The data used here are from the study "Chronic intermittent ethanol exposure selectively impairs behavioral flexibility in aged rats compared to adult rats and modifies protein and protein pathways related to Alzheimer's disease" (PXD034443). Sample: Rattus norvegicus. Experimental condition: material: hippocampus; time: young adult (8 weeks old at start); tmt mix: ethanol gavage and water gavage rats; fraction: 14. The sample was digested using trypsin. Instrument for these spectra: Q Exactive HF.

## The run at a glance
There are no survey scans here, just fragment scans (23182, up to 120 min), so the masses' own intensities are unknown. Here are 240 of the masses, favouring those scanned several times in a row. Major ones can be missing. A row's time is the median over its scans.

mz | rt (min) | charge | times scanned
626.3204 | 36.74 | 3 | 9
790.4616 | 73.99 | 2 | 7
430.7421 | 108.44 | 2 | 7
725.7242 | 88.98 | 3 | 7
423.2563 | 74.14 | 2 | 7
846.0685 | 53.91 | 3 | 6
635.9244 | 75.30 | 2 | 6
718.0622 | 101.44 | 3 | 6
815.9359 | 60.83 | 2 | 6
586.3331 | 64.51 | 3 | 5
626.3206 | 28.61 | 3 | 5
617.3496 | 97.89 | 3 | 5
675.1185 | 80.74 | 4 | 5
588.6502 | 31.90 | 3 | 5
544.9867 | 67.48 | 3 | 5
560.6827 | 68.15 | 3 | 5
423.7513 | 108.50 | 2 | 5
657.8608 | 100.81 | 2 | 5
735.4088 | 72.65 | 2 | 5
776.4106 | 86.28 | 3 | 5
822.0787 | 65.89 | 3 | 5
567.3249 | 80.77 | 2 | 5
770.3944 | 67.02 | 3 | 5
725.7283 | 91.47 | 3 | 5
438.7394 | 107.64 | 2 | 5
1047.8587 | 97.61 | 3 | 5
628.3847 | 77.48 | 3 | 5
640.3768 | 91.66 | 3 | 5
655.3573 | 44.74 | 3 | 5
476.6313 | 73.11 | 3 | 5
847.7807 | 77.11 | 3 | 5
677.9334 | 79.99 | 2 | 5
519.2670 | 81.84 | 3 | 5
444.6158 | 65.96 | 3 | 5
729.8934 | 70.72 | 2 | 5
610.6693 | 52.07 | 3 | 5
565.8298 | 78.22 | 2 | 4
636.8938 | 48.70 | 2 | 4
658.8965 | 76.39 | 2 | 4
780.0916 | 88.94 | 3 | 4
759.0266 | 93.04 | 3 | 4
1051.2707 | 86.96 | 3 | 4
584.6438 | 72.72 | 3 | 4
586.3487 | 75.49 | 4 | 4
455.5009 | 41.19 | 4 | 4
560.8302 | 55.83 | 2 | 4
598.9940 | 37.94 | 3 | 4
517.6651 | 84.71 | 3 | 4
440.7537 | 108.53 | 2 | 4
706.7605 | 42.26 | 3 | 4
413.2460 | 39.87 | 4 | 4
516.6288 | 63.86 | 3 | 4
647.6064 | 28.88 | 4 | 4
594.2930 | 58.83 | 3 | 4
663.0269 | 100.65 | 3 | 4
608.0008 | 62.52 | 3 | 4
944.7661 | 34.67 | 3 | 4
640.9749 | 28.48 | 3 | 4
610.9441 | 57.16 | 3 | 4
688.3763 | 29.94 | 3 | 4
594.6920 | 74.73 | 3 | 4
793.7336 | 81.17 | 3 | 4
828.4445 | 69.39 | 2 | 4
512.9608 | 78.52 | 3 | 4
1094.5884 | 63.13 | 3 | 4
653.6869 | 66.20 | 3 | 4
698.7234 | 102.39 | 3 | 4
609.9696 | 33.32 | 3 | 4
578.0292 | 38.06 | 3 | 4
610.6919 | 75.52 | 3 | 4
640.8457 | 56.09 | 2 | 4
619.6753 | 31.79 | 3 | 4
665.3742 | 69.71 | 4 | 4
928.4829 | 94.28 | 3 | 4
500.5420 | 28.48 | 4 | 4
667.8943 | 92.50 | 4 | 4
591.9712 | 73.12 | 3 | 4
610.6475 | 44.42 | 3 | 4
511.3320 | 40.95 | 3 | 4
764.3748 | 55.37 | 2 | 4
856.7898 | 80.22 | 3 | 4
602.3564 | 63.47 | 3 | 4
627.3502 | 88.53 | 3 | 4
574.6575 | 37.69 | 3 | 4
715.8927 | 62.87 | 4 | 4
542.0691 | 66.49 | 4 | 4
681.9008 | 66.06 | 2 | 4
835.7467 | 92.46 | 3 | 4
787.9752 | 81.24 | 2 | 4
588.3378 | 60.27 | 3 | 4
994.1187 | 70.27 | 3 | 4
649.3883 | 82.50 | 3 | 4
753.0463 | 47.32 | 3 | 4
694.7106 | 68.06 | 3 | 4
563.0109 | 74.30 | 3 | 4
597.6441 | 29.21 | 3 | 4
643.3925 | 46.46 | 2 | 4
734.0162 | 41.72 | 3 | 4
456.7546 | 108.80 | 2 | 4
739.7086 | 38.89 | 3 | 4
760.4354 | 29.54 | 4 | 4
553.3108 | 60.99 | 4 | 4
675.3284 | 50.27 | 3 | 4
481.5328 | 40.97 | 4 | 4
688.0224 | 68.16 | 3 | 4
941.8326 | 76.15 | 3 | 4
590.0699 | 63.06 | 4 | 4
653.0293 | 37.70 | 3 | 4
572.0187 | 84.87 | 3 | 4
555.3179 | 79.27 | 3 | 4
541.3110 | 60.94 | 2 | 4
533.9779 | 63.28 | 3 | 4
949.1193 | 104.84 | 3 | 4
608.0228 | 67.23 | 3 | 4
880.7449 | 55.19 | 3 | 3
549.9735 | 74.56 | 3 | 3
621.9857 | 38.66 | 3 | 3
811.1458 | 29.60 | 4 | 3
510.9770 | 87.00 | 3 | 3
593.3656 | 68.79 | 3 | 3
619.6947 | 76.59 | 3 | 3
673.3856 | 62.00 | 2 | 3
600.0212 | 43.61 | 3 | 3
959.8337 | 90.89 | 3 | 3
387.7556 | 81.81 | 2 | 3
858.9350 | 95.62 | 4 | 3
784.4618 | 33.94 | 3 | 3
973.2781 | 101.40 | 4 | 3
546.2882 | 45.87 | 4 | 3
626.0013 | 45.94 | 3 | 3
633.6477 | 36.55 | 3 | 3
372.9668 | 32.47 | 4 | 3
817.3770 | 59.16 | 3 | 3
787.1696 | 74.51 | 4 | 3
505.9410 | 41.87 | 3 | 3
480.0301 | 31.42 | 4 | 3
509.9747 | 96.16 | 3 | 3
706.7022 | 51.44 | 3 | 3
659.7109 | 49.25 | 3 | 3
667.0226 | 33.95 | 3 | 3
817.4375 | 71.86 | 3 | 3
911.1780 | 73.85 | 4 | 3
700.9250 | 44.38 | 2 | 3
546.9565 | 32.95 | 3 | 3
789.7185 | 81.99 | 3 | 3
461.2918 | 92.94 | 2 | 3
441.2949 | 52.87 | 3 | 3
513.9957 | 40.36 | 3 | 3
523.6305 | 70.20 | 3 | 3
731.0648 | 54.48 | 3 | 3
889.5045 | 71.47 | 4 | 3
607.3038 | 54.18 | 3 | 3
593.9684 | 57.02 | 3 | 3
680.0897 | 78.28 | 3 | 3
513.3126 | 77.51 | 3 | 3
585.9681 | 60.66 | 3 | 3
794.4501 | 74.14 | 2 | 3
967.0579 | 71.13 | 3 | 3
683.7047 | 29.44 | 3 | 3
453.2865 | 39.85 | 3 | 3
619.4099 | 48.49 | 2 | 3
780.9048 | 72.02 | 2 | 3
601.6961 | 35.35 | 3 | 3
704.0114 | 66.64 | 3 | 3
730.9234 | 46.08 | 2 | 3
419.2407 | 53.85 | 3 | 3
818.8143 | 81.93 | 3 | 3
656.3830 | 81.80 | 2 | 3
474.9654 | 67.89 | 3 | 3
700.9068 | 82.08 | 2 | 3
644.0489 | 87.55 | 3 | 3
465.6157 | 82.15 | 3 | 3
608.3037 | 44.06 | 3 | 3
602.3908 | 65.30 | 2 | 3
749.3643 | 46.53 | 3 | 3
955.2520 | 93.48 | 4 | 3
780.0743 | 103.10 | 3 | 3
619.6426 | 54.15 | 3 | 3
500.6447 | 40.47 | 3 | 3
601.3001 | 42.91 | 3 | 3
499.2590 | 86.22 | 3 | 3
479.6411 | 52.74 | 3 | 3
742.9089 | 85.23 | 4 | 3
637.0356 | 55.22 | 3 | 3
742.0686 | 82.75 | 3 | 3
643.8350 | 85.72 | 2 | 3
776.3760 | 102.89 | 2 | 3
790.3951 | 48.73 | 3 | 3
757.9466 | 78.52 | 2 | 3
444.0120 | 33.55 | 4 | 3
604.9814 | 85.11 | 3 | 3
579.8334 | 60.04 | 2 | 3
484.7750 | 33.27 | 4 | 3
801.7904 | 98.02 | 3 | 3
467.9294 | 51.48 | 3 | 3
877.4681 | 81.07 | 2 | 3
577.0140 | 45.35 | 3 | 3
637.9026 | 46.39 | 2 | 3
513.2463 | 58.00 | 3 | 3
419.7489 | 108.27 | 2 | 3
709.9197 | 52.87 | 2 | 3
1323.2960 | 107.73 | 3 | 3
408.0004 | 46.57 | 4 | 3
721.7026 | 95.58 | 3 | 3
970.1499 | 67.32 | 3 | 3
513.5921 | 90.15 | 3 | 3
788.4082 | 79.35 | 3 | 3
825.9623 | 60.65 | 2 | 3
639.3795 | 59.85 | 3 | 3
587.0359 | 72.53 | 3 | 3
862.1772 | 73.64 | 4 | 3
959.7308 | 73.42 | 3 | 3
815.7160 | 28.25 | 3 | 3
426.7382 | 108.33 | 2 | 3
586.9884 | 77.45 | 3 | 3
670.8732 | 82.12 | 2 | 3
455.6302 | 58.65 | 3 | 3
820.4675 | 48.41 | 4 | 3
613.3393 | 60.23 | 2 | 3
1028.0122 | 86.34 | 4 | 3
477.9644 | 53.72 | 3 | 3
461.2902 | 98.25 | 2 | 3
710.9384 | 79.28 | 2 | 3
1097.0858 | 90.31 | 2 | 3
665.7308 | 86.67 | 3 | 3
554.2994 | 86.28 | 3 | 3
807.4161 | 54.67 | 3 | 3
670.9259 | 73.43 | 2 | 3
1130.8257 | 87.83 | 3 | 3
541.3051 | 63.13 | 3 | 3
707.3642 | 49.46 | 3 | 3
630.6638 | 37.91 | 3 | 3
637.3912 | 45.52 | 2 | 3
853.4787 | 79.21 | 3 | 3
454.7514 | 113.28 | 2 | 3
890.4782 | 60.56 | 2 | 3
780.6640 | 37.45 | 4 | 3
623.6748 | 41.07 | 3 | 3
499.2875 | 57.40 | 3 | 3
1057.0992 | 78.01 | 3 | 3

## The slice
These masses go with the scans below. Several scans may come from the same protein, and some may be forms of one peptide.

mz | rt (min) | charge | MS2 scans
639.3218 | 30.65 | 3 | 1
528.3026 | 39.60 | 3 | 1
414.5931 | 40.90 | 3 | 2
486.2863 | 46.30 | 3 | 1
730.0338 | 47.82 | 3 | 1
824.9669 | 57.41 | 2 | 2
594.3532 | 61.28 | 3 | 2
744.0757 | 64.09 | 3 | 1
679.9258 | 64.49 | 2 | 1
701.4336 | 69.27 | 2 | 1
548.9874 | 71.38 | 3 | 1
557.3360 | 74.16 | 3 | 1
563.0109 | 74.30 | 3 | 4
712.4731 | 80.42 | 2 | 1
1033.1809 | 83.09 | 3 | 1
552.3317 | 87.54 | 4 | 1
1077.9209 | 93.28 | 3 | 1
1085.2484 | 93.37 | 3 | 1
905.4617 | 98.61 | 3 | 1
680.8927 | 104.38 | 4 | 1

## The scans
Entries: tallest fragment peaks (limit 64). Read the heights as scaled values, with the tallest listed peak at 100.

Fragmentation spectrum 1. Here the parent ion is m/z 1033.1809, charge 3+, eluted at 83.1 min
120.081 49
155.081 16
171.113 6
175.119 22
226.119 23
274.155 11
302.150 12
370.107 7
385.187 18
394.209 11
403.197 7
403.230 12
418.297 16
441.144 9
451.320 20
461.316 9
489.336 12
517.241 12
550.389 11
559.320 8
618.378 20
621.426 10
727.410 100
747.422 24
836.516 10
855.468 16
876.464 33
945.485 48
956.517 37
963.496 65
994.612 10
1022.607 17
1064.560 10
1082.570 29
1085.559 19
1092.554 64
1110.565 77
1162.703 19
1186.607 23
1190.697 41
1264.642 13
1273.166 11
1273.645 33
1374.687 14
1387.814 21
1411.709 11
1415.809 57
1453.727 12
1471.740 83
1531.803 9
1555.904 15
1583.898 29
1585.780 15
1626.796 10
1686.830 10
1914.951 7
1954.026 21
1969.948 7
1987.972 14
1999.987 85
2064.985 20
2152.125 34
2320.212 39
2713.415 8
Ranking:
#1 (tmtpro)-LAEEESFPGFTNPTSTETQPAGVIDR (99%)
From: Spectrin repeat containing nuclear envelope protein 1 (Syne1, A0ABK0LEP2)
What each peak is: [(175.119, "y1 +R"), (403.230, "y3 +ID"), (559.320, "y5 +GV"), (727.410, "y7 +PA"), (855.468, "y8 +Q"), (956.517, "y9 +T"), (1085.559, "y10 +E"), (1186.607, "y11 +T"), (1273.645, "y12 +S"), (1374.687, "y13 +T"), (1471.740, "y14 +P"), (1585.780, "y15 +N"), (1686.830, "y16 +T"), (1987.972, "y19 +PGF"), (418.297, "b1 +(tmtpro)-L"), (489.336, "b2 +A"), (618.378, "b3 +E"), (747.422, "b4 +E"), (876.464, "b5 +E"), (963.496, "b6 +S"), (1110.565, "b7 +F"), (1264.642, "b9 +PG"), (1411.709, "b10 +F"), (1626.796, "b12 +TN"), (1453.727, "y14-H2O"), (1969.948, "y19-H2O"), (945.485, "b6-H2O"), (1092.554, "b7-H2O"), (1082.570, "a7"), (155.081, "internal-PG"), (226.119, "internal-QP"), (302.150, "internal-FPG"), (403.197, "internal-PGFT"), (517.241, "internal-PGFTN"), (120.081, "imm(F)")]

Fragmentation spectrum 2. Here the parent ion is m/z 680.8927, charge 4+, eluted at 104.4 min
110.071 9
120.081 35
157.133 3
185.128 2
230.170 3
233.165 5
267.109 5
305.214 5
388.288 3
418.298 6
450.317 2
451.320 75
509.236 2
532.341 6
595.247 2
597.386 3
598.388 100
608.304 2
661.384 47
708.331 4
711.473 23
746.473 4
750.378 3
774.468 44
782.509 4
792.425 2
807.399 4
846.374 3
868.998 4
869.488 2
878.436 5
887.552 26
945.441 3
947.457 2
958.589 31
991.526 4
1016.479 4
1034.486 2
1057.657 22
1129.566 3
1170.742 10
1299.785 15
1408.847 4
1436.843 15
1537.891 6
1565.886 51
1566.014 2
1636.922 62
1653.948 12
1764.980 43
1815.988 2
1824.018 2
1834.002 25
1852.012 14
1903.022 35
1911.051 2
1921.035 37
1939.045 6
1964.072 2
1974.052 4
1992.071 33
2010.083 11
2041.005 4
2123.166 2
Ranking:
#1 (tmtpro)-INEILAVLEHEAQSSALFK(tmtpro) (99%)
From: Spectrin repeat containing nuclear envelope protein 1 (Syne1, A0ABK0LEP2)
What each peak is: [(451.320, "y1 +K(tmtpro)"), (598.388, "y2 +F"), (711.473, "y3 +L"), (782.509, "y4 +A"), (1834.002, "y14"), (418.298, "b1 +(tmtpro)-I"), (532.341, "b2 +N"), (661.384, "b3 +E"), (774.468, "b4 +I"), (887.552, "b5 +L"), (958.589, "b6 +A"), (1057.657, "b7 +V"), (1170.742, "b8 +L"), (1299.785, "b9 +E"), (1436.843, "b10 +H"), (1565.886, "b11 +E"), (1636.922, "b12 +A"), (1764.980, "b13 +Q"), (1852.012, "b14 +S"), (1939.045, "b15 +S"), (2010.083, "b16 +A"), (2123.166, "b17 +L"), (1815.988, "y14-H2O"), (1921.035, "b15-H2O"), (1992.071, "b16-H2O"), (746.473, "a4"), (1408.847, "a10"), (1537.891, "a11"), (1824.018, "a14"), (1911.051, "a15"), (157.133, "internal-LA-CO"), (185.128, "internal-LA"), (267.109, "internal-EH"), (509.236, "internal-LEHE"), (110.071, "imm(H)"), (120.081, "imm(F)"), (305.214, "cleaved tag")]

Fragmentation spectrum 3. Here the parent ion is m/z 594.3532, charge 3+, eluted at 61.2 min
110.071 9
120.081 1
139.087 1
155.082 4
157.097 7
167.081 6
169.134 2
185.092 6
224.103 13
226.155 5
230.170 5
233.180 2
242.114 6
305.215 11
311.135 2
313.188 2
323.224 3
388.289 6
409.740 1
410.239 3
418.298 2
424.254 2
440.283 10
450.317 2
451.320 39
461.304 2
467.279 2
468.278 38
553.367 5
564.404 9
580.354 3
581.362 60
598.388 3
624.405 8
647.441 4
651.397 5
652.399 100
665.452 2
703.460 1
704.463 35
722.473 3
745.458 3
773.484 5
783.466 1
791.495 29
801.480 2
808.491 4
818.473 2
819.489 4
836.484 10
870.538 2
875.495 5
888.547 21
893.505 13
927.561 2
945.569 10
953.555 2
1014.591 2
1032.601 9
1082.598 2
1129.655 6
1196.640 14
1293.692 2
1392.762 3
Ranking: no reliable match

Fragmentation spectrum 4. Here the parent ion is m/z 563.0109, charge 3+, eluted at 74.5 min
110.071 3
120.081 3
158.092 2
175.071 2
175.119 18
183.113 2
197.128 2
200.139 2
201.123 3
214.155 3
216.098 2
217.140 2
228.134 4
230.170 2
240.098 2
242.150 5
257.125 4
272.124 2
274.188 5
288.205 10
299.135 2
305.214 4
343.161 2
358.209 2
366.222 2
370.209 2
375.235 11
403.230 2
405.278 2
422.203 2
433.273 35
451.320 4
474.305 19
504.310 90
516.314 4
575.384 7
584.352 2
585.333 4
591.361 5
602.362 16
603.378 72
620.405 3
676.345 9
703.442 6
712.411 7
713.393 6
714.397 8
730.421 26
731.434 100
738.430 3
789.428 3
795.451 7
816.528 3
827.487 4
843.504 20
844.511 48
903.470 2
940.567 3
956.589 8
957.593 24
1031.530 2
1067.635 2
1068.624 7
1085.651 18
Ranking:
#1 (tmtpro)-QAVQILQQVTVR (99%)
From: Endophilin-A1 (Sh3gl2, O35179)
What each peak is: [(175.119, "y1 +R"), (274.188, "y2 +V"), (375.235, "y3 +T"), (474.305, "y4 +V"), (602.362, "y5 +Q"), (730.421, "y6 +Q"), (843.504, "y7 +L"), (956.589, "y8 +I"), (433.273, "b1 +(tmtpro)-Q"), (504.310, "b2 +A"), (603.378, "b3 +V"), (731.434, "b4 +Q"), (158.092, "y1-NH3"), (358.209, "y3-NH3"), (584.352, "y5-H2O"), (585.333, "y5-NH3"), (712.411, "y6-H2O"), (713.393, "y6-NH3"), (827.487, "b5-NH3"), (405.278, "a1"), (575.384, "a3"), (703.442, "a4"), (183.113, "internal-VT-H2O"), (200.139, "internal-VQ-CO"), (201.123, "internal-VT"), (214.155, "internal-QI-CO"), (228.134, "internal-VQ"), (242.150, "internal-QI"), (257.125, "internal-QQ"), (370.209, "internal-LQQ"), (305.214, "cleaved tag")]

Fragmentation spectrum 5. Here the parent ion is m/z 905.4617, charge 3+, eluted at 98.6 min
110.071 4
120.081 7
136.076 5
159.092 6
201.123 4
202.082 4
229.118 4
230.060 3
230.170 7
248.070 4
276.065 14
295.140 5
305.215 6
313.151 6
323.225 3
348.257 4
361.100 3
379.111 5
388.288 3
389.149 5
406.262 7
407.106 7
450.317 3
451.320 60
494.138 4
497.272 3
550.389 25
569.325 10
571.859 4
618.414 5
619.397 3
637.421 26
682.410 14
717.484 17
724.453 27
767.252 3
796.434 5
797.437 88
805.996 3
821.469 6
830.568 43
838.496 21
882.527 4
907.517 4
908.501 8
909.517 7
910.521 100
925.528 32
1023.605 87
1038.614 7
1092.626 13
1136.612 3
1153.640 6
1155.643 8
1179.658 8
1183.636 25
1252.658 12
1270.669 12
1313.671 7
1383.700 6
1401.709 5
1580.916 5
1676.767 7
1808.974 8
Ranking:
#1 (tmtpro)-TYLDLLC(cam)SMC(cam)DLSNSSVK(tmtpro) (99%)
From: Spectrin repeat containing nuclear envelope protein 1 (Syne1, A0ABK0LEP2)
What each peak is: [(451.320, "y1 +K(tmtpro)"), (550.389, "y2 +V"), (637.421, "y3 +S"), (724.453, "y4 +S"), (838.496, "y5 +N"), (925.528, "y6 +S"), (1038.614, "y7 +L"), (1153.640, "y8 +D"), (1313.671, "y9 +C(cam)"), (406.262, "b1 +(tmtpro)-T"), (569.325, "b2 +Y"), (682.410, "b3 +L"), (797.437, "b4 +D"), (910.521, "b5 +L"), (1023.605, "b6 +L"), (1183.636, "b7 +C(cam)"), (1270.669, "b8 +S"), (1401.709, "b9 +M"), (1676.767, "b11 +C(cam)D"), (821.469, "y5-NH3"), (907.517, "y6-H2O"), (908.501, "y6-NH3"), (1136.612, "y8-NH3"), (1252.658, "b8-H2O"), (1383.700, "b9-H2O"), (882.527, "a5"), (1155.643, "a7"), (201.123, "internal-LS"), (202.082, "internal-SN"), (229.118, "internal-LD"), (230.060, "internal-C(cam)S-H2O"), (248.070, "internal-C(cam)S"), (276.065, "internal-C(cam)D"), (361.100, "internal-C(cam)SM-H2O"), (379.111, "internal-C(cam)SM"), (389.149, "internal-C(cam)DL"), (407.106, "internal-MC(cam)D"), (494.138, "internal-SMC(cam)D"), (136.076, "imm(Y)"), (305.215, "cleaved tag")]

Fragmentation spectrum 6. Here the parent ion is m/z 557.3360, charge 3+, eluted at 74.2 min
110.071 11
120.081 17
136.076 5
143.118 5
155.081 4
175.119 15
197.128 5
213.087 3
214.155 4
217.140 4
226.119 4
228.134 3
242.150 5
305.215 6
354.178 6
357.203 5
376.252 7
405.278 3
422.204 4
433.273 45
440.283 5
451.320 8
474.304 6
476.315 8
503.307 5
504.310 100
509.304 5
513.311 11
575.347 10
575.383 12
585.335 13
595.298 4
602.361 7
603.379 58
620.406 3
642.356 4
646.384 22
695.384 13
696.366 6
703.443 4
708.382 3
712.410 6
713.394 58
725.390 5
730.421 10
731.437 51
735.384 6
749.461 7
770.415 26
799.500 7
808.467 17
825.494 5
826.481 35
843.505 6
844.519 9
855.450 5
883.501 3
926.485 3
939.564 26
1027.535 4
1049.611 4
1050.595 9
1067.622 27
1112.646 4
Ranking: not identified

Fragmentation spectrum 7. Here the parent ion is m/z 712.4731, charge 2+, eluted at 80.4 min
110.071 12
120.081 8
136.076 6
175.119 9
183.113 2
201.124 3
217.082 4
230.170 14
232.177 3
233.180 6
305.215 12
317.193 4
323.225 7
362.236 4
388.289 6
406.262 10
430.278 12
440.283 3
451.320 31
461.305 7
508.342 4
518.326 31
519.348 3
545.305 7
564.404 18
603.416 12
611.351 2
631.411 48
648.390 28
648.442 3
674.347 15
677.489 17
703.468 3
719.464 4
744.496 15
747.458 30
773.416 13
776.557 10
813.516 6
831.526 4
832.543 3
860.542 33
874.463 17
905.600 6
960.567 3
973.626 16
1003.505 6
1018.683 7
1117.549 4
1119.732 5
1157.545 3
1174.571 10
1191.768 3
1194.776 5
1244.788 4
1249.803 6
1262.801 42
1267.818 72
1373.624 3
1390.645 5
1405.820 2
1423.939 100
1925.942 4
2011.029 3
Ranking:
#1 (tmtpro)-TLEVLLK(tmtpro) (99%)
From: Spectrin repeat containing nuclear envelope protein 1 (Syne1, A0ABK0LEP2)
What each peak is: [(451.320, "y1 +K(tmtpro)"), (564.404, "y2 +L"), (677.489, "y3 +L"), (776.557, "y4 +V"), (905.600, "y5 +E"), (1018.683, "y6 +L"), (406.262, "b1 +(tmtpro)-T"), (519.348, "b2 +L"), (648.390, "b3 +E"), (747.458, "b4 +V"), (860.542, "b5 +L"), (973.626, "b6 +L"), (719.464, "a4"), (832.543, "a5"), (703.468, "precursor-H2O 2+"), (1423.939, "precursor"), (305.215, "cleaved tag")]

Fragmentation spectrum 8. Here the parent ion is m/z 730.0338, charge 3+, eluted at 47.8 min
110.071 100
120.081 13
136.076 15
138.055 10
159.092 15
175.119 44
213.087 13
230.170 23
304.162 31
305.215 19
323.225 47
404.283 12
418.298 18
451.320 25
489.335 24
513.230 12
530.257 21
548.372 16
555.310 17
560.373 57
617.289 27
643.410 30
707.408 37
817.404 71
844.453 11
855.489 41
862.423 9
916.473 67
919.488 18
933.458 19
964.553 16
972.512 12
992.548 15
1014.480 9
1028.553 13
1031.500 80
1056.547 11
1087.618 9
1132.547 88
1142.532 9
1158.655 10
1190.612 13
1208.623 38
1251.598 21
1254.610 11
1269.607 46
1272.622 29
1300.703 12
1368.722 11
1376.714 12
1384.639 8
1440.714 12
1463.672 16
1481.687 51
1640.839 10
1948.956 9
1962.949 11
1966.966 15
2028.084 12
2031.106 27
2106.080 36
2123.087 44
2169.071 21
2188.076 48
Ranking:
#1 (tmtpro)-LAAM(ox)PDHTDVSLSPEER (99%)
From: AMSH-like protease (Stambpl1, M0RA63)
What each peak is: [(175.119, "y1 +R"), (304.162, "y2 +E"), (530.257, "y4 +PE"), (617.289, "y5 +S"), (817.404, "y7 +SL"), (916.473, "y8 +V"), (1031.500, "y9 +D"), (1132.547, "y10 +T"), (1269.607, "y11 +H"), (1384.639, "y12 +D"), (1481.687, "y13 +P"), (418.298, "b1 +(tmtpro)-L"), (489.335, "b2 +A"), (560.373, "b3 +A"), (707.408, "b4 +M(ox)"), (919.488, "b6 +PD"), (1056.547, "b7 +H"), (1272.622, "b9 +TD"), (513.230, "y4-NH3"), (1014.480, "y9-NH3"), (1251.598, "y11-H2O"), (1463.672, "y13-H2O"), (643.410, "b4-CH4SO"), (855.489, "b6-CH4SO"), (992.548, "b7-CH4SO"), (1208.623, "b9-CH4SO"), (1254.610, "b9-H2O"), (1440.714, "b11-H2O"), (1640.839, "b13-H2O"), (1028.553, "a7"), (2188.076, "precursor"), (213.087, "internal-PD"), (110.071, "imm(H)"), (305.215, "cleaved tag")]

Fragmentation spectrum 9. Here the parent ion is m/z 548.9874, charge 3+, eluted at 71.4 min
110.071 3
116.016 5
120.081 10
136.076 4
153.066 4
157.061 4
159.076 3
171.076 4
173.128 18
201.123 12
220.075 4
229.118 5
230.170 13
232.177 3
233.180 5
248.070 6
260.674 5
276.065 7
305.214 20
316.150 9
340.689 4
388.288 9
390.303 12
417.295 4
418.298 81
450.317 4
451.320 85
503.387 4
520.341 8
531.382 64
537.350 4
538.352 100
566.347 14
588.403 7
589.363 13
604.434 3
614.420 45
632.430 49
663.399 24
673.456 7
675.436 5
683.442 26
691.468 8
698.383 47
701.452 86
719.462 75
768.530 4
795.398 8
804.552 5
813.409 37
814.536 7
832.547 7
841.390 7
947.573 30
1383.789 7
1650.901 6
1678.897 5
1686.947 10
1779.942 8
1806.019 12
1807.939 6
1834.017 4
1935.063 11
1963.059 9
Ranking:
#1 (tmtpro)-LLTSLDC(cam)SK(tmtpro) (99%)
From: Potassium channel tetramerization domain containing 4 (Kctd4, D3ZXL9)
What each peak is: [(451.320, "y1 +K(tmtpro)"), (538.352, "y2 +S"), (698.383, "y3 +C(cam)"), (813.409, "y4 +D"), (418.298, "b1 +(tmtpro)-L"), (531.382, "b2 +L"), (632.430, "b3 +T"), (719.462, "b4 +S"), (832.547, "b5 +L"), (947.573, "b6 +D"), (520.341, "y2-H2O"), (260.674, "y2-H2O 2+"), (340.689, "y3-H2O 2+"), (795.398, "y4-H2O"), (614.420, "b3-H2O"), (701.452, "b4-H2O"), (814.536, "b5-H2O"), (390.303, "a1"), (503.387, "a2"), (604.434, "a3"), (691.468, "a4"), (804.552, "a5"), (173.128, "internal-SL-CO"), (201.123, "internal-SL"), (220.075, "internal-C(cam)S-CO"), (229.118, "internal-LD"), (248.070, "internal-C(cam)S"), (276.065, "internal-DC(cam)"), (316.150, "internal-SLD"), (305.214, "cleaved tag")]

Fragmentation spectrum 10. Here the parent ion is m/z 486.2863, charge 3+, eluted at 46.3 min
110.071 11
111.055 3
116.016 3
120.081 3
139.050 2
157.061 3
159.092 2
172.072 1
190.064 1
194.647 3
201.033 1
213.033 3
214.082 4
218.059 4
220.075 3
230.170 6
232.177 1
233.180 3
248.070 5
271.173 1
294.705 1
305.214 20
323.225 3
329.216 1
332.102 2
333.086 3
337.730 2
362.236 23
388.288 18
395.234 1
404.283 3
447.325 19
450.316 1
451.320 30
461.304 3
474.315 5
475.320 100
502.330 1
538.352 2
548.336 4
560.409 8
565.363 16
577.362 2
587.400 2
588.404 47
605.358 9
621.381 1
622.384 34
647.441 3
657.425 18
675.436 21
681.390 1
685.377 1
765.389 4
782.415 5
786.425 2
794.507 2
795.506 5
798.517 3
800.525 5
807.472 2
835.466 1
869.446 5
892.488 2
Ranking:
#1 (tmtpro)-GLISC(cam)GNK(tmtpro) (99%)
From: Fascin (Fscn1, P85845)
What each peak is: [(451.320, "y1 +K(tmtpro)"), (565.363, "y2 +N"), (622.384, "y3 +G"), (782.415, "y4 +C(cam)"), (869.446, "y5 +S"), (362.236, "b1 +(tmtpro)-G"), (475.320, "b2 +L"), (588.404, "b3 +I"), (675.436, "b4 +S"), (835.466, "b5 +C(cam)"), (892.488, "b6 +G"), (548.336, "y2-NH3"), (605.358, "y3-NH3"), (765.389, "y4-NH3"), (657.425, "b4-H2O"), (447.325, "a2"), (560.409, "a3"), (647.441, "a4"), (807.472, "a5"), (172.072, "internal-GN"), (190.064, "internal-C(cam)G-CO"), (218.059, "internal-C(cam)G"), (220.075, "internal-SC(cam)-CO"), (248.070, "internal-SC(cam)"), (332.102, "internal-C(cam)GN"), (305.214, "cleaved tag")]

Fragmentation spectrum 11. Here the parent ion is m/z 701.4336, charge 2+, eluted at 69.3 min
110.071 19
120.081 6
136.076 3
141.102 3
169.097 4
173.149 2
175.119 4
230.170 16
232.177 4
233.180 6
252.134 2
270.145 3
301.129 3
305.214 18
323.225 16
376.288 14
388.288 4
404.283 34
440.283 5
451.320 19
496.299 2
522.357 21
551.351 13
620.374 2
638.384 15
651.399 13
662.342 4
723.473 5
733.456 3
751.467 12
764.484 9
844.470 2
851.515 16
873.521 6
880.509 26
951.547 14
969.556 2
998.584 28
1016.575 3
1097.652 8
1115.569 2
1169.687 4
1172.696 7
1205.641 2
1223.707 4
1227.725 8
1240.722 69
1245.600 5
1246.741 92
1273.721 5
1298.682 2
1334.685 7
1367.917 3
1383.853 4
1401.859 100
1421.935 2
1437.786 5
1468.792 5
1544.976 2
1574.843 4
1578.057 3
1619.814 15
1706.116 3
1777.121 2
Ranking:
#1 (tmtpro)-VFSLEAK(tmtpro) (99%)
From: Spectrin repeat containing nuclear envelope protein 1 (Syne1, A0ABK0LEP2)
What each peak is: [(451.320, "y1 +K(tmtpro)"), (522.357, "y2 +A"), (651.399, "y3 +E"), (764.484, "y4 +L"), (851.515, "y5 +S"), (998.584, "y6 +F"), (404.283, "b1 +(tmtpro)-V"), (551.351, "b2 +F"), (638.384, "b3 +S"), (751.467, "b4 +L"), (880.509, "b5 +E"), (951.547, "b6 +A"), (620.374, "b3-H2O"), (733.456, "b4-H2O"), (376.288, "a1"), (723.473, "a4"), (1401.859, "precursor"), (120.081, "imm(F)"), (305.214, "cleaved tag")]

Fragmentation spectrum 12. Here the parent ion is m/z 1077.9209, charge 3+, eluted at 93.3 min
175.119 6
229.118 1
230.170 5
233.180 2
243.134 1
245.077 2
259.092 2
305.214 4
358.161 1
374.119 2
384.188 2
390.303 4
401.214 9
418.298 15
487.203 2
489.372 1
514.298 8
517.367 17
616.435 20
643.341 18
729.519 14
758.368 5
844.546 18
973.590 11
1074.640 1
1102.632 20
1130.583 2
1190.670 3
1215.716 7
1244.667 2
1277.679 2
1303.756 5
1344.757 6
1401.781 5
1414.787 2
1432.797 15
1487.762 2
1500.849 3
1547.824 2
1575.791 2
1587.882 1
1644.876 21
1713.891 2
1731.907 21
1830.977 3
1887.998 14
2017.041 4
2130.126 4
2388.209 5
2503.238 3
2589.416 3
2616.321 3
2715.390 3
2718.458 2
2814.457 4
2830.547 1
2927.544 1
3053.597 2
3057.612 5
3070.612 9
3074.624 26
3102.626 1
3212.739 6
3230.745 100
Ranking:
#1 (tmtpro)-LVVLDEELEGVSPDELK(tmtpro)DELPER (99%)
From: Glia maturation factor beta (Gmfb, Q63228)
What each peak is: [(175.119, "y1 +R"), (401.214, "y3 +PE"), (514.298, "y4 +L"), (643.341, "y5 +E"), (758.368, "y6 +D"), (1190.670, "y7 +K(tmtpro)"), (1303.756, "y8 +L"), (1432.797, "y9 +E"), (1547.824, "y10 +D"), (1644.876, "y11 +P"), (1731.907, "y12 +S"), (1830.977, "y13 +V"), (1887.998, "y14 +G"), (2017.041, "y15 +E"), (2130.126, "y16 +L"), (2388.209, "y18 +EE"), (2503.238, "y19 +D"), (2616.321, "y20 +L"), (2715.390, "y21 +V"), (2814.457, "y22 +V"), (418.298, "b1 +(tmtpro)-L"), (517.367, "b2 +V"), (616.435, "b3 +V"), (729.519, "b4 +L"), (844.546, "b5 +D"), (973.590, "b6 +E"), (1102.632, "b7 +E"), (1215.716, "b8 +L"), (1344.757, "b9 +E"), (1401.781, "b10 +G"), (1500.849, "b11 +V"), (1587.882, "b12 +S"), (2589.416, "b18"), (2718.458, "b19 +E"), (3057.612, "b22 +LPE"), (384.188, "y3-NH3"), (1414.787, "y9-H2O"), (1713.891, "y12-H2O"), (390.303, "a1"), (489.372, "a2"), (1074.640, "a7"), (229.118, "internal-LD"), (243.134, "internal-EL"), (245.077, "internal-DE"), (259.092, "internal-EE"), (358.161, "internal-LDE"), (374.119, "internal-DEE"), (487.203, "internal-LDEE"), (305.214, "cleaved tag")]

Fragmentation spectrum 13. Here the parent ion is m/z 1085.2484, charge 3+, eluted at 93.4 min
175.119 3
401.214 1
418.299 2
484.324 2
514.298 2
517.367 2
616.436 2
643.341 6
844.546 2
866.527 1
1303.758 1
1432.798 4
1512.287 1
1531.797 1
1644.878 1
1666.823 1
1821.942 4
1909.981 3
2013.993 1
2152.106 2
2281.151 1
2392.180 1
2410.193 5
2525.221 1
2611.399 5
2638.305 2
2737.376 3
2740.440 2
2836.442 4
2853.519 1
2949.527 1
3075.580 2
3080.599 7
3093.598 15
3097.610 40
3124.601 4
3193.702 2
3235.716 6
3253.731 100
Against scan 12, this peptide measures about 21.98 Da heavier. Shared peaks include that scan's b5, y1, y3, y4, y5, y8, y9 and y11. Moved by the same mass: that scan's b18 to 2611.399, b19 to 2740.440, y16 to 2152.106, y18 to 2410.193, y19 to 2525.221.
Ranking:
#1 (tmtpro)-LVVLDEELEGVSPDELK(tmtpro)DELPER with a sodium ion in place of a proton (+21.982 Da); the site is not settled (90%)
From: Glia maturation factor beta (Gmfb, Q63228)
What each peak is: [(175.119, "y1 +R"), (401.214, "y3 +PE"), (514.298, "y4 +L"), (643.341, "y5 +E"), (1303.758, "y8 +LK(tmtpro)D"), (1432.798, "y9 +E"), (1644.878, "y11 +PD"), (2152.106, "y16"), (2281.151, "y17 +E"), (2410.193, "y18 +E"), (2525.221, "y19 +D"), (2638.305, "y20 +L"), (2737.376, "y21 +V"), (2836.442, "y22 +V"), (418.299, "b1 +(tmtpro)-L"), (517.367, "b2 +V"), (616.436, "b3 +V"), (844.546, "b5 +LD"), (1821.942, "b14"), (2611.399, "b18"), (2740.440, "b19 +E"), (2853.519, "b20 +L"), (2392.180, "y18-H2O"), (1531.797, "b22-NH3 2+"), (3253.731, "precursor")]

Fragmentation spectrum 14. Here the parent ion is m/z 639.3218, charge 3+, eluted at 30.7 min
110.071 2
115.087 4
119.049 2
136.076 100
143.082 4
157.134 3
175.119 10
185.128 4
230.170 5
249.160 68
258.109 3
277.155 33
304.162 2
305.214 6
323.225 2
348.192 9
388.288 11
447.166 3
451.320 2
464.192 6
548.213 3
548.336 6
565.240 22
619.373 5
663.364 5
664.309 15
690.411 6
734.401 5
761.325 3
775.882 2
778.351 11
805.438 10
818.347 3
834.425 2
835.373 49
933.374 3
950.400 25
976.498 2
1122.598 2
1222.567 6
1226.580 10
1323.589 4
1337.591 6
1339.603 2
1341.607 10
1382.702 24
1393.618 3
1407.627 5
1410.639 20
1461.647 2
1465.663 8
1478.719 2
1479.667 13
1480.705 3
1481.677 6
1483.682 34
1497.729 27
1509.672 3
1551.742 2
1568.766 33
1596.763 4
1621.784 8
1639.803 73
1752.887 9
Ranking:
#1 YLAADK(tmtpro)DGNVTC(cam)ER (99%)
From: Fascin (Fscn1, P85845)
What each peak is: [(175.119, "y1 +R"), (304.162, "y2 +E"), (464.192, "y3 +C(cam)"), (565.240, "y4 +T"), (664.309, "y5 +V"), (778.351, "y6 +N"), (835.373, "y7 +G"), (950.400, "y8 +D"), (1382.702, "y9 +K(tmtpro)"), (1497.729, "y10 +D"), (1568.766, "y11 +A"), (1639.803, "y12 +A"), (1752.887, "y13 +L"), (277.155, "b2 +YL"), (348.192, "b3 +A"), (447.166, "y3-NH3"), (548.213, "y4-NH3"), (761.325, "y6-NH3"), (818.347, "y7-NH3"), (933.374, "y8-NH3"), (1480.705, "y10-NH3"), (1551.742, "y11-NH3"), (775.882, "y11-H2O 2+"), (1621.784, "y12-H2O"), (249.160, "a2"), (115.087, "internal-AA-CO"), (143.082, "internal-AA"), (157.134, "internal-LA-CO"), (185.128, "internal-LA"), (258.109, "internal-AAD"), (548.336, "internal-DK(tmtpro)"), (619.373, "internal-ADK(tmtpro)"), (663.364, "internal-DK(tmtpro)D"), (690.411, "internal-AADK(tmtpro)"), (734.401, "internal-ADK(tmtpro)D"), (136.076, "imm(Y)"), (305.214, "cleaved tag")]

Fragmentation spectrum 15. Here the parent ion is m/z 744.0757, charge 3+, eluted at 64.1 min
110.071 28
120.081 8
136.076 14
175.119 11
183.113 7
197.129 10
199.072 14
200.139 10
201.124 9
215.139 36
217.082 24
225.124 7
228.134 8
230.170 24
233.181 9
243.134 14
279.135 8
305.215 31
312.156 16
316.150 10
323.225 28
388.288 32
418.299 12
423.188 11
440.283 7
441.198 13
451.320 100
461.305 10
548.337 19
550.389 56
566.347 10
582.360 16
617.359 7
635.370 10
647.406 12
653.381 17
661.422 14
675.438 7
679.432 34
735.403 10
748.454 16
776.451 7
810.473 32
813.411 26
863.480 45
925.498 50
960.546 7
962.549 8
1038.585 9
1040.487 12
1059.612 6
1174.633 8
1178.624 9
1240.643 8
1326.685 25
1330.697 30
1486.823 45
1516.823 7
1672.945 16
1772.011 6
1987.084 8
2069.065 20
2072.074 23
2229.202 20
Ranking:
#1 ELSEVK(tmtpro)DSLDMEVK(tmtpro) (99%)
From: Endophilin-A1 (Sh3gl2, O35179)
What each peak is: [(451.320, "y1 +K(tmtpro)"), (550.389, "y2 +V"), (679.432, "y3 +E"), (810.473, "y4 +M"), (925.498, "y5 +D"), (1038.585, "y6 +L"), (1240.643, "y8 +DS"), (1672.945, "y9 +K(tmtpro)"), (1772.011, "y10 +V"), (243.134, "b2 +EL"), (661.422, "y3-H2O"), (225.124, "b2-H2O"), (312.156, "b3-H2O"), (441.198, "b4-H2O"), (1174.633, "b8-H2O"), (215.139, "a2"), (316.150, "internal-SEV"), (617.359, "internal-K(tmtpro)DS-H2O"), (635.370, "internal-K(tmtpro)DS"), (647.406, "internal-VK(tmtpro)D"), (748.454, "internal-SEVK(tmtpro)"), (776.451, "internal-EVK(tmtpro)D"), (305.215, "cleaved tag")]

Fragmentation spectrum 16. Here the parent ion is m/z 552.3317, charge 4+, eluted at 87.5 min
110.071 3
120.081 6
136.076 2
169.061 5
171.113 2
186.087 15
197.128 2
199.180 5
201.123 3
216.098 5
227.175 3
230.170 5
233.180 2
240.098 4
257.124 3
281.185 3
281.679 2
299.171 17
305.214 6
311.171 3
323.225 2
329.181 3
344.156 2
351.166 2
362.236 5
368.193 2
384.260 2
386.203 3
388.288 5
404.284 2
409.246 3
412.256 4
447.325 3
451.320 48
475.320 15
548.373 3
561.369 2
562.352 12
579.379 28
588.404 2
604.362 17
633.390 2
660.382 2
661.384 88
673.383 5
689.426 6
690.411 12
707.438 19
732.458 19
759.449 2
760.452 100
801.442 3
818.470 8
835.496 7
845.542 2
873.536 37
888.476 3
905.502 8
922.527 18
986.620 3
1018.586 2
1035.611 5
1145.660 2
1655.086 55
Ranking:
#1 (tmtpro)-GLEGVILGQLSQQQK(tmtpro) (99%)
From: Spectrin repeat containing nuclear envelope protein 1 (Syne1, A0ABK0LEP2)
What each peak is: [(451.320, "y1 +K(tmtpro)"), (579.379, "y2 +Q"), (707.438, "y3 +Q"), (835.496, "y4 +Q"), (922.527, "y5 +S"), (1035.611, "y6 +L"), (362.236, "b1 +(tmtpro)-G"), (475.320, "b2 +L"), (604.362, "b3 +E"), (661.384, "b4 +G"), (760.452, "b5 +V"), (873.536, "b6 +I"), (986.620, "b7 +L"), (561.369, "y2-H2O"), (562.352, "y2-NH3"), (281.679, "y2-NH3 2+"), (689.426, "y3-H2O"), (690.411, "y3-NH3"), (818.470, "y4-NH3"), (905.502, "y5-NH3"), (1018.586, "y6-NH3"), (1145.660, "y7-H2O"), (447.325, "a2"), (633.390, "a4"), (732.458, "a5"), (845.542, "a6"), (171.113, "internal-LG"), (186.087, "internal-GQ"), (199.180, "internal-IL-CO"), (201.123, "internal-LS"), (216.098, "internal-SQ"), (227.175, "internal-IL"), (257.124, "internal-QQ"), (299.171, "internal-LGQ"), (311.171, "internal-QLS-H2O"), (329.181, "internal-QLS"), (344.156, "internal-SQQ"), (386.203, "internal-GQLS"), (412.256, "internal-ILGQ"), (305.214, "cleaved tag")]

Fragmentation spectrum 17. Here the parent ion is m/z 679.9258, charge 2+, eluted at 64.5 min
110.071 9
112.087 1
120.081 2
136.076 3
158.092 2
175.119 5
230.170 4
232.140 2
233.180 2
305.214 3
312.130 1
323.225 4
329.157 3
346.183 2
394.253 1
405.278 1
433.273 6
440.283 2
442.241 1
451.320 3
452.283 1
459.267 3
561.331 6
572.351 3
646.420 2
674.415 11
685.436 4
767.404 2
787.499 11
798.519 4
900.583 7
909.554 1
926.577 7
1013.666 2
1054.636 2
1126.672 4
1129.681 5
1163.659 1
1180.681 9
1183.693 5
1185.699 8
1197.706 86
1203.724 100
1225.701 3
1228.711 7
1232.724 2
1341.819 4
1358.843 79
Ranking:
#1 (tmtpro)-QQLLLLNGR (99%)
From: Spectrin repeat containing nuclear envelope protein 1 (Syne1, A0ABK0LEP2)
What each peak is: [(175.119, "y1 +R"), (232.140, "y2 +G"), (346.183, "y3 +N"), (459.267, "y4 +L"), (572.351, "y5 +L"), (685.436, "y6 +L"), (798.519, "y7 +L"), (926.577, "y8 +Q"), (433.273, "b1 +(tmtpro)-Q"), (561.331, "b2 +Q"), (674.415, "b3 +L"), (787.499, "b4 +L"), (900.583, "b5 +L"), (1013.666, "b6 +L"), (158.092, "y1-NH3"), (329.157, "y3-NH3"), (442.241, "y4-NH3"), (909.554, "y8-NH3"), (405.278, "a1"), (646.420, "a3"), (1358.843, "precursor"), (112.087, "imm(R-NH3)"), (305.214, "cleaved tag")]

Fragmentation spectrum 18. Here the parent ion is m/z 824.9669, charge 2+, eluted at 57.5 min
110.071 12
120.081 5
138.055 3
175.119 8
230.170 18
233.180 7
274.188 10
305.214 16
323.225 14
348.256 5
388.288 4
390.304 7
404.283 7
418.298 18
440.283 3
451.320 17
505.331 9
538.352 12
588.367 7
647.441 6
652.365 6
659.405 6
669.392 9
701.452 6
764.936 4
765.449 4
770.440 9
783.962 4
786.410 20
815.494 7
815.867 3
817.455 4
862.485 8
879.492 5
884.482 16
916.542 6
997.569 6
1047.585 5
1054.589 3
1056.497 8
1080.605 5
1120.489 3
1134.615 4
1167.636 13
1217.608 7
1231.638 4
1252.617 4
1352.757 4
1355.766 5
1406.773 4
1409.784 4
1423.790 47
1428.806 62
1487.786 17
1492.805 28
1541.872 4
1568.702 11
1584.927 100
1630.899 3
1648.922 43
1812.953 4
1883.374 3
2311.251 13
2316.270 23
Ranking:
#1 (tmtpro)-LSM(ox)INTMSK(tmtpro) (99%)
From: Endophilin-A1 (Sh3gl2, O35179)
What each peak is: [(451.320, "y1 +K(tmtpro)"), (538.352, "y2 +S"), (669.392, "y3 +M"), (770.440, "y4 +T"), (884.482, "y5 +N"), (997.569, "y6 +I"), (1231.638, "y8 +SM(ox)"), (418.298, "b1 +(tmtpro)-L"), (505.331, "b2 +S"), (652.365, "b3 +M(ox)"), (765.449, "b4 +I"), (879.492, "b5 +N"), (1080.605, "y7-CH4SO"), (1167.636, "y8-CH4SO"), (588.367, "b3-CH4SO"), (701.452, "b4-CH4SO"), (815.494, "b5-CH4SO"), (916.542, "b6-CH4SO"), (1047.585, "b7-CH4SO"), (1134.615, "b8-CH4SO"), (390.304, "a1"), (1648.922, "precursor"), (305.214, "cleaved tag")]

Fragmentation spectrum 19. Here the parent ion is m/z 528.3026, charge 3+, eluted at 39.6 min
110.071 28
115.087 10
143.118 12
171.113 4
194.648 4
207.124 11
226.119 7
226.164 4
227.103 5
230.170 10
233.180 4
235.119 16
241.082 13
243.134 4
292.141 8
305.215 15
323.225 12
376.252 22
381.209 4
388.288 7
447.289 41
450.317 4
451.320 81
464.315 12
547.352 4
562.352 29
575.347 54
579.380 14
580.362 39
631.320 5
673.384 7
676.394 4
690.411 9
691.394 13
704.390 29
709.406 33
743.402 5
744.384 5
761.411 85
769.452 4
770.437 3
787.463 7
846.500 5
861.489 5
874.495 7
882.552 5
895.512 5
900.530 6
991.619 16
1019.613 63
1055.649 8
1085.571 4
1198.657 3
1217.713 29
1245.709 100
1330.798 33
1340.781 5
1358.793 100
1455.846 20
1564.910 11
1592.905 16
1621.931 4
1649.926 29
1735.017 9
Ranking:
#1 (tmtpro)-AAQEGLEEK(tmtpro) (99%)
From: Spectrin repeat containing nuclear envelope protein 1 (Syne1, A0ABK0LEP2)
What each peak is: [(451.320, "y1 +K(tmtpro)"), (226.164, "y1 2+"), (580.362, "y2 +E"), (709.406, "y3 +E"), (376.252, "b1 +(tmtpro)-A"), (447.289, "b2 +A"), (575.347, "b3 +Q"), (704.390, "b4 +E"), (761.411, "b5 +G"), (874.495, "b6 +L"), (562.352, "y2-H2O"), (691.394, "y3-H2O"), (743.402, "b5-H2O"), (744.384, "b5-NH3"), (547.352, "a3"), (676.394, "a4"), (846.500, "a6"), (305.215, "cleaved tag")]

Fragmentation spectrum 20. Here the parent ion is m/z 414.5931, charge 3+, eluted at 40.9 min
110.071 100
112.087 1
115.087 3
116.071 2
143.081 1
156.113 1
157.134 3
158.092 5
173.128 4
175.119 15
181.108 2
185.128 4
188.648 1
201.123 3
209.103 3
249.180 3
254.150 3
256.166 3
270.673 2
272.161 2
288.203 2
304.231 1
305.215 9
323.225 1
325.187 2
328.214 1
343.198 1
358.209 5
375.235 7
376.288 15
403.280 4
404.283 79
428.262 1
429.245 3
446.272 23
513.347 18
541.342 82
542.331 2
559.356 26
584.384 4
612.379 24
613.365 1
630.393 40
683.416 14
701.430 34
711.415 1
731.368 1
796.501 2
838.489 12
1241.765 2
Ranking:
#1 (tmtpro)-VHAALASLR (99%)
From: Tetratricopeptide repeat protein 39C (Ttc39c, Q0VGK2)
What each peak is: [(175.119, "y1 +R"), (288.203, "y2 +L"), (375.235, "y3 +S"), (446.272, "y4 +A"), (559.356, "y5 +L"), (630.393, "y6 +A"), (701.430, "y7 +A"), (838.489, "y8 +H"), (404.283, "b1 +(tmtpro)-V"), (541.342, "b2 +H"), (612.379, "b3 +A"), (683.416, "b4 +A"), (796.501, "b5 +L"), (158.092, "y1-NH3"), (358.209, "y3-NH3"), (428.262, "y4-H2O"), (429.245, "y4-NH3"), (542.331, "y5-NH3"), (613.365, "y6-NH3"), (376.288, "a1"), (513.347, "a2"), (584.384, "a3"), (1241.765, "precursor"), (115.087, "internal-AA-CO"), (143.081, "internal-AA"), (157.134, "internal-AL-CO"), (173.128, "internal-SL-CO"), (181.108, "internal-HA-CO"), (185.128, "internal-AL"), (201.123, "internal-SL"), (209.103, "internal-HA"), (254.150, "internal-LAS-H2O"), (256.166, "internal-AAL"), (272.161, "internal-LAS"), (343.198, "internal-ALAS"), (110.071, "imm(H)"), (112.087, "imm(R-NH3)"), (305.215, "cleaved tag")]

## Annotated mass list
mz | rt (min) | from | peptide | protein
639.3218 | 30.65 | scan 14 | YLAADK(tmtpro)DGNVTC(cam)ER | Fscn1
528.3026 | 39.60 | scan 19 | (tmtpro)-AAQEGLEEK(tmtpro) | Syne1
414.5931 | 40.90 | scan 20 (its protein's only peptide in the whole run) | (tmtpro)-VHAALASLR | Ttc39c (rests on one peptide)
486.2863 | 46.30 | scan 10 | (tmtpro)-GLISC(cam)GNK(tmtpro) | Fscn1
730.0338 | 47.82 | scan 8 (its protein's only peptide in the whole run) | (tmtpro)-LAAM(ox)PDHTDVSLSPEER | Stambpl1 (rests on one peptide)
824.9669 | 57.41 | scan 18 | (tmtpro)-LSM(ox)INTMSK(tmtpro) | Sh3gl2
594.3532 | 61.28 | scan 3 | unknown | -
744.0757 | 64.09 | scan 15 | ELSEVK(tmtpro)DSLDMEVK(tmtpro) | Sh3gl2
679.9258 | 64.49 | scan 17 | (tmtpro)-QQLLLLNGR | Syne1
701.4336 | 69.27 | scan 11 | (tmtpro)-VFSLEAK(tmtpro) | Syne1
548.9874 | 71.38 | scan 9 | (tmtpro)-LLTSLDC(cam)SK(tmtpro) | Kctd4
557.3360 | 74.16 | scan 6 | unknown | -
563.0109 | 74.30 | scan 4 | (tmtpro)-QAVQILQQVTVR | Sh3gl2
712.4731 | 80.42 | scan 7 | (tmtpro)-TLEVLLK(tmtpro) | Syne1
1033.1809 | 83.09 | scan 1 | (tmtpro)-LAEEESFPGFTNPTSTETQPAGVIDR | Syne1
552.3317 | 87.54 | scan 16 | (tmtpro)-GLEGVILGQLSQQQK(tmtpro) | Syne1
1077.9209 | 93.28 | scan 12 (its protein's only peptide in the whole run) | (tmtpro)-LVVLDEELEGVSPDELK(tmtpro)DELPER | Gmfb (rests on one peptide)
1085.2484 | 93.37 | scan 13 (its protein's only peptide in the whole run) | (tmtpro)-LVVLDEELEGVSPDELK(tmtpro)DELPER with a sodium ion in place of a proton (+21.982 Da) (unlocalised) | Gmfb (rests on one peptide)
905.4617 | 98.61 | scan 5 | (tmtpro)-TYLDLLC(cam)SMC(cam)DLSNSSVK(tmtpro) | Syne1
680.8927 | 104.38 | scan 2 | (tmtpro)-INEILAVLEHEAQSSALFK(tmtpro) | Syne1

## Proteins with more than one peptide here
- Scans 1, 2, 5, 7, 11, 16, 17 and 19: 8 peptides of Spectrin repeat containing nuclear envelope protein 1 (Syne1, A0ABK0LEP2). These scans cover residues 671-679, 824-842, 935-943, 1530-1544, 3737-3743, 3902-3908, 4076-4093 and 8418-8443 of its 8820 residues.
- Scans 4, 15 and 18: 3 peptides of Endophilin-A1 (Sh3gl2, O35179). These scans cover residues 68-76, 123-136 and 228-239 of its 352 residues.
- Scans 10 and 14: 2 peptides of Fascin (Fscn1, P85845). These scans cover residues 15-22 and 69-82 of its 493 residues.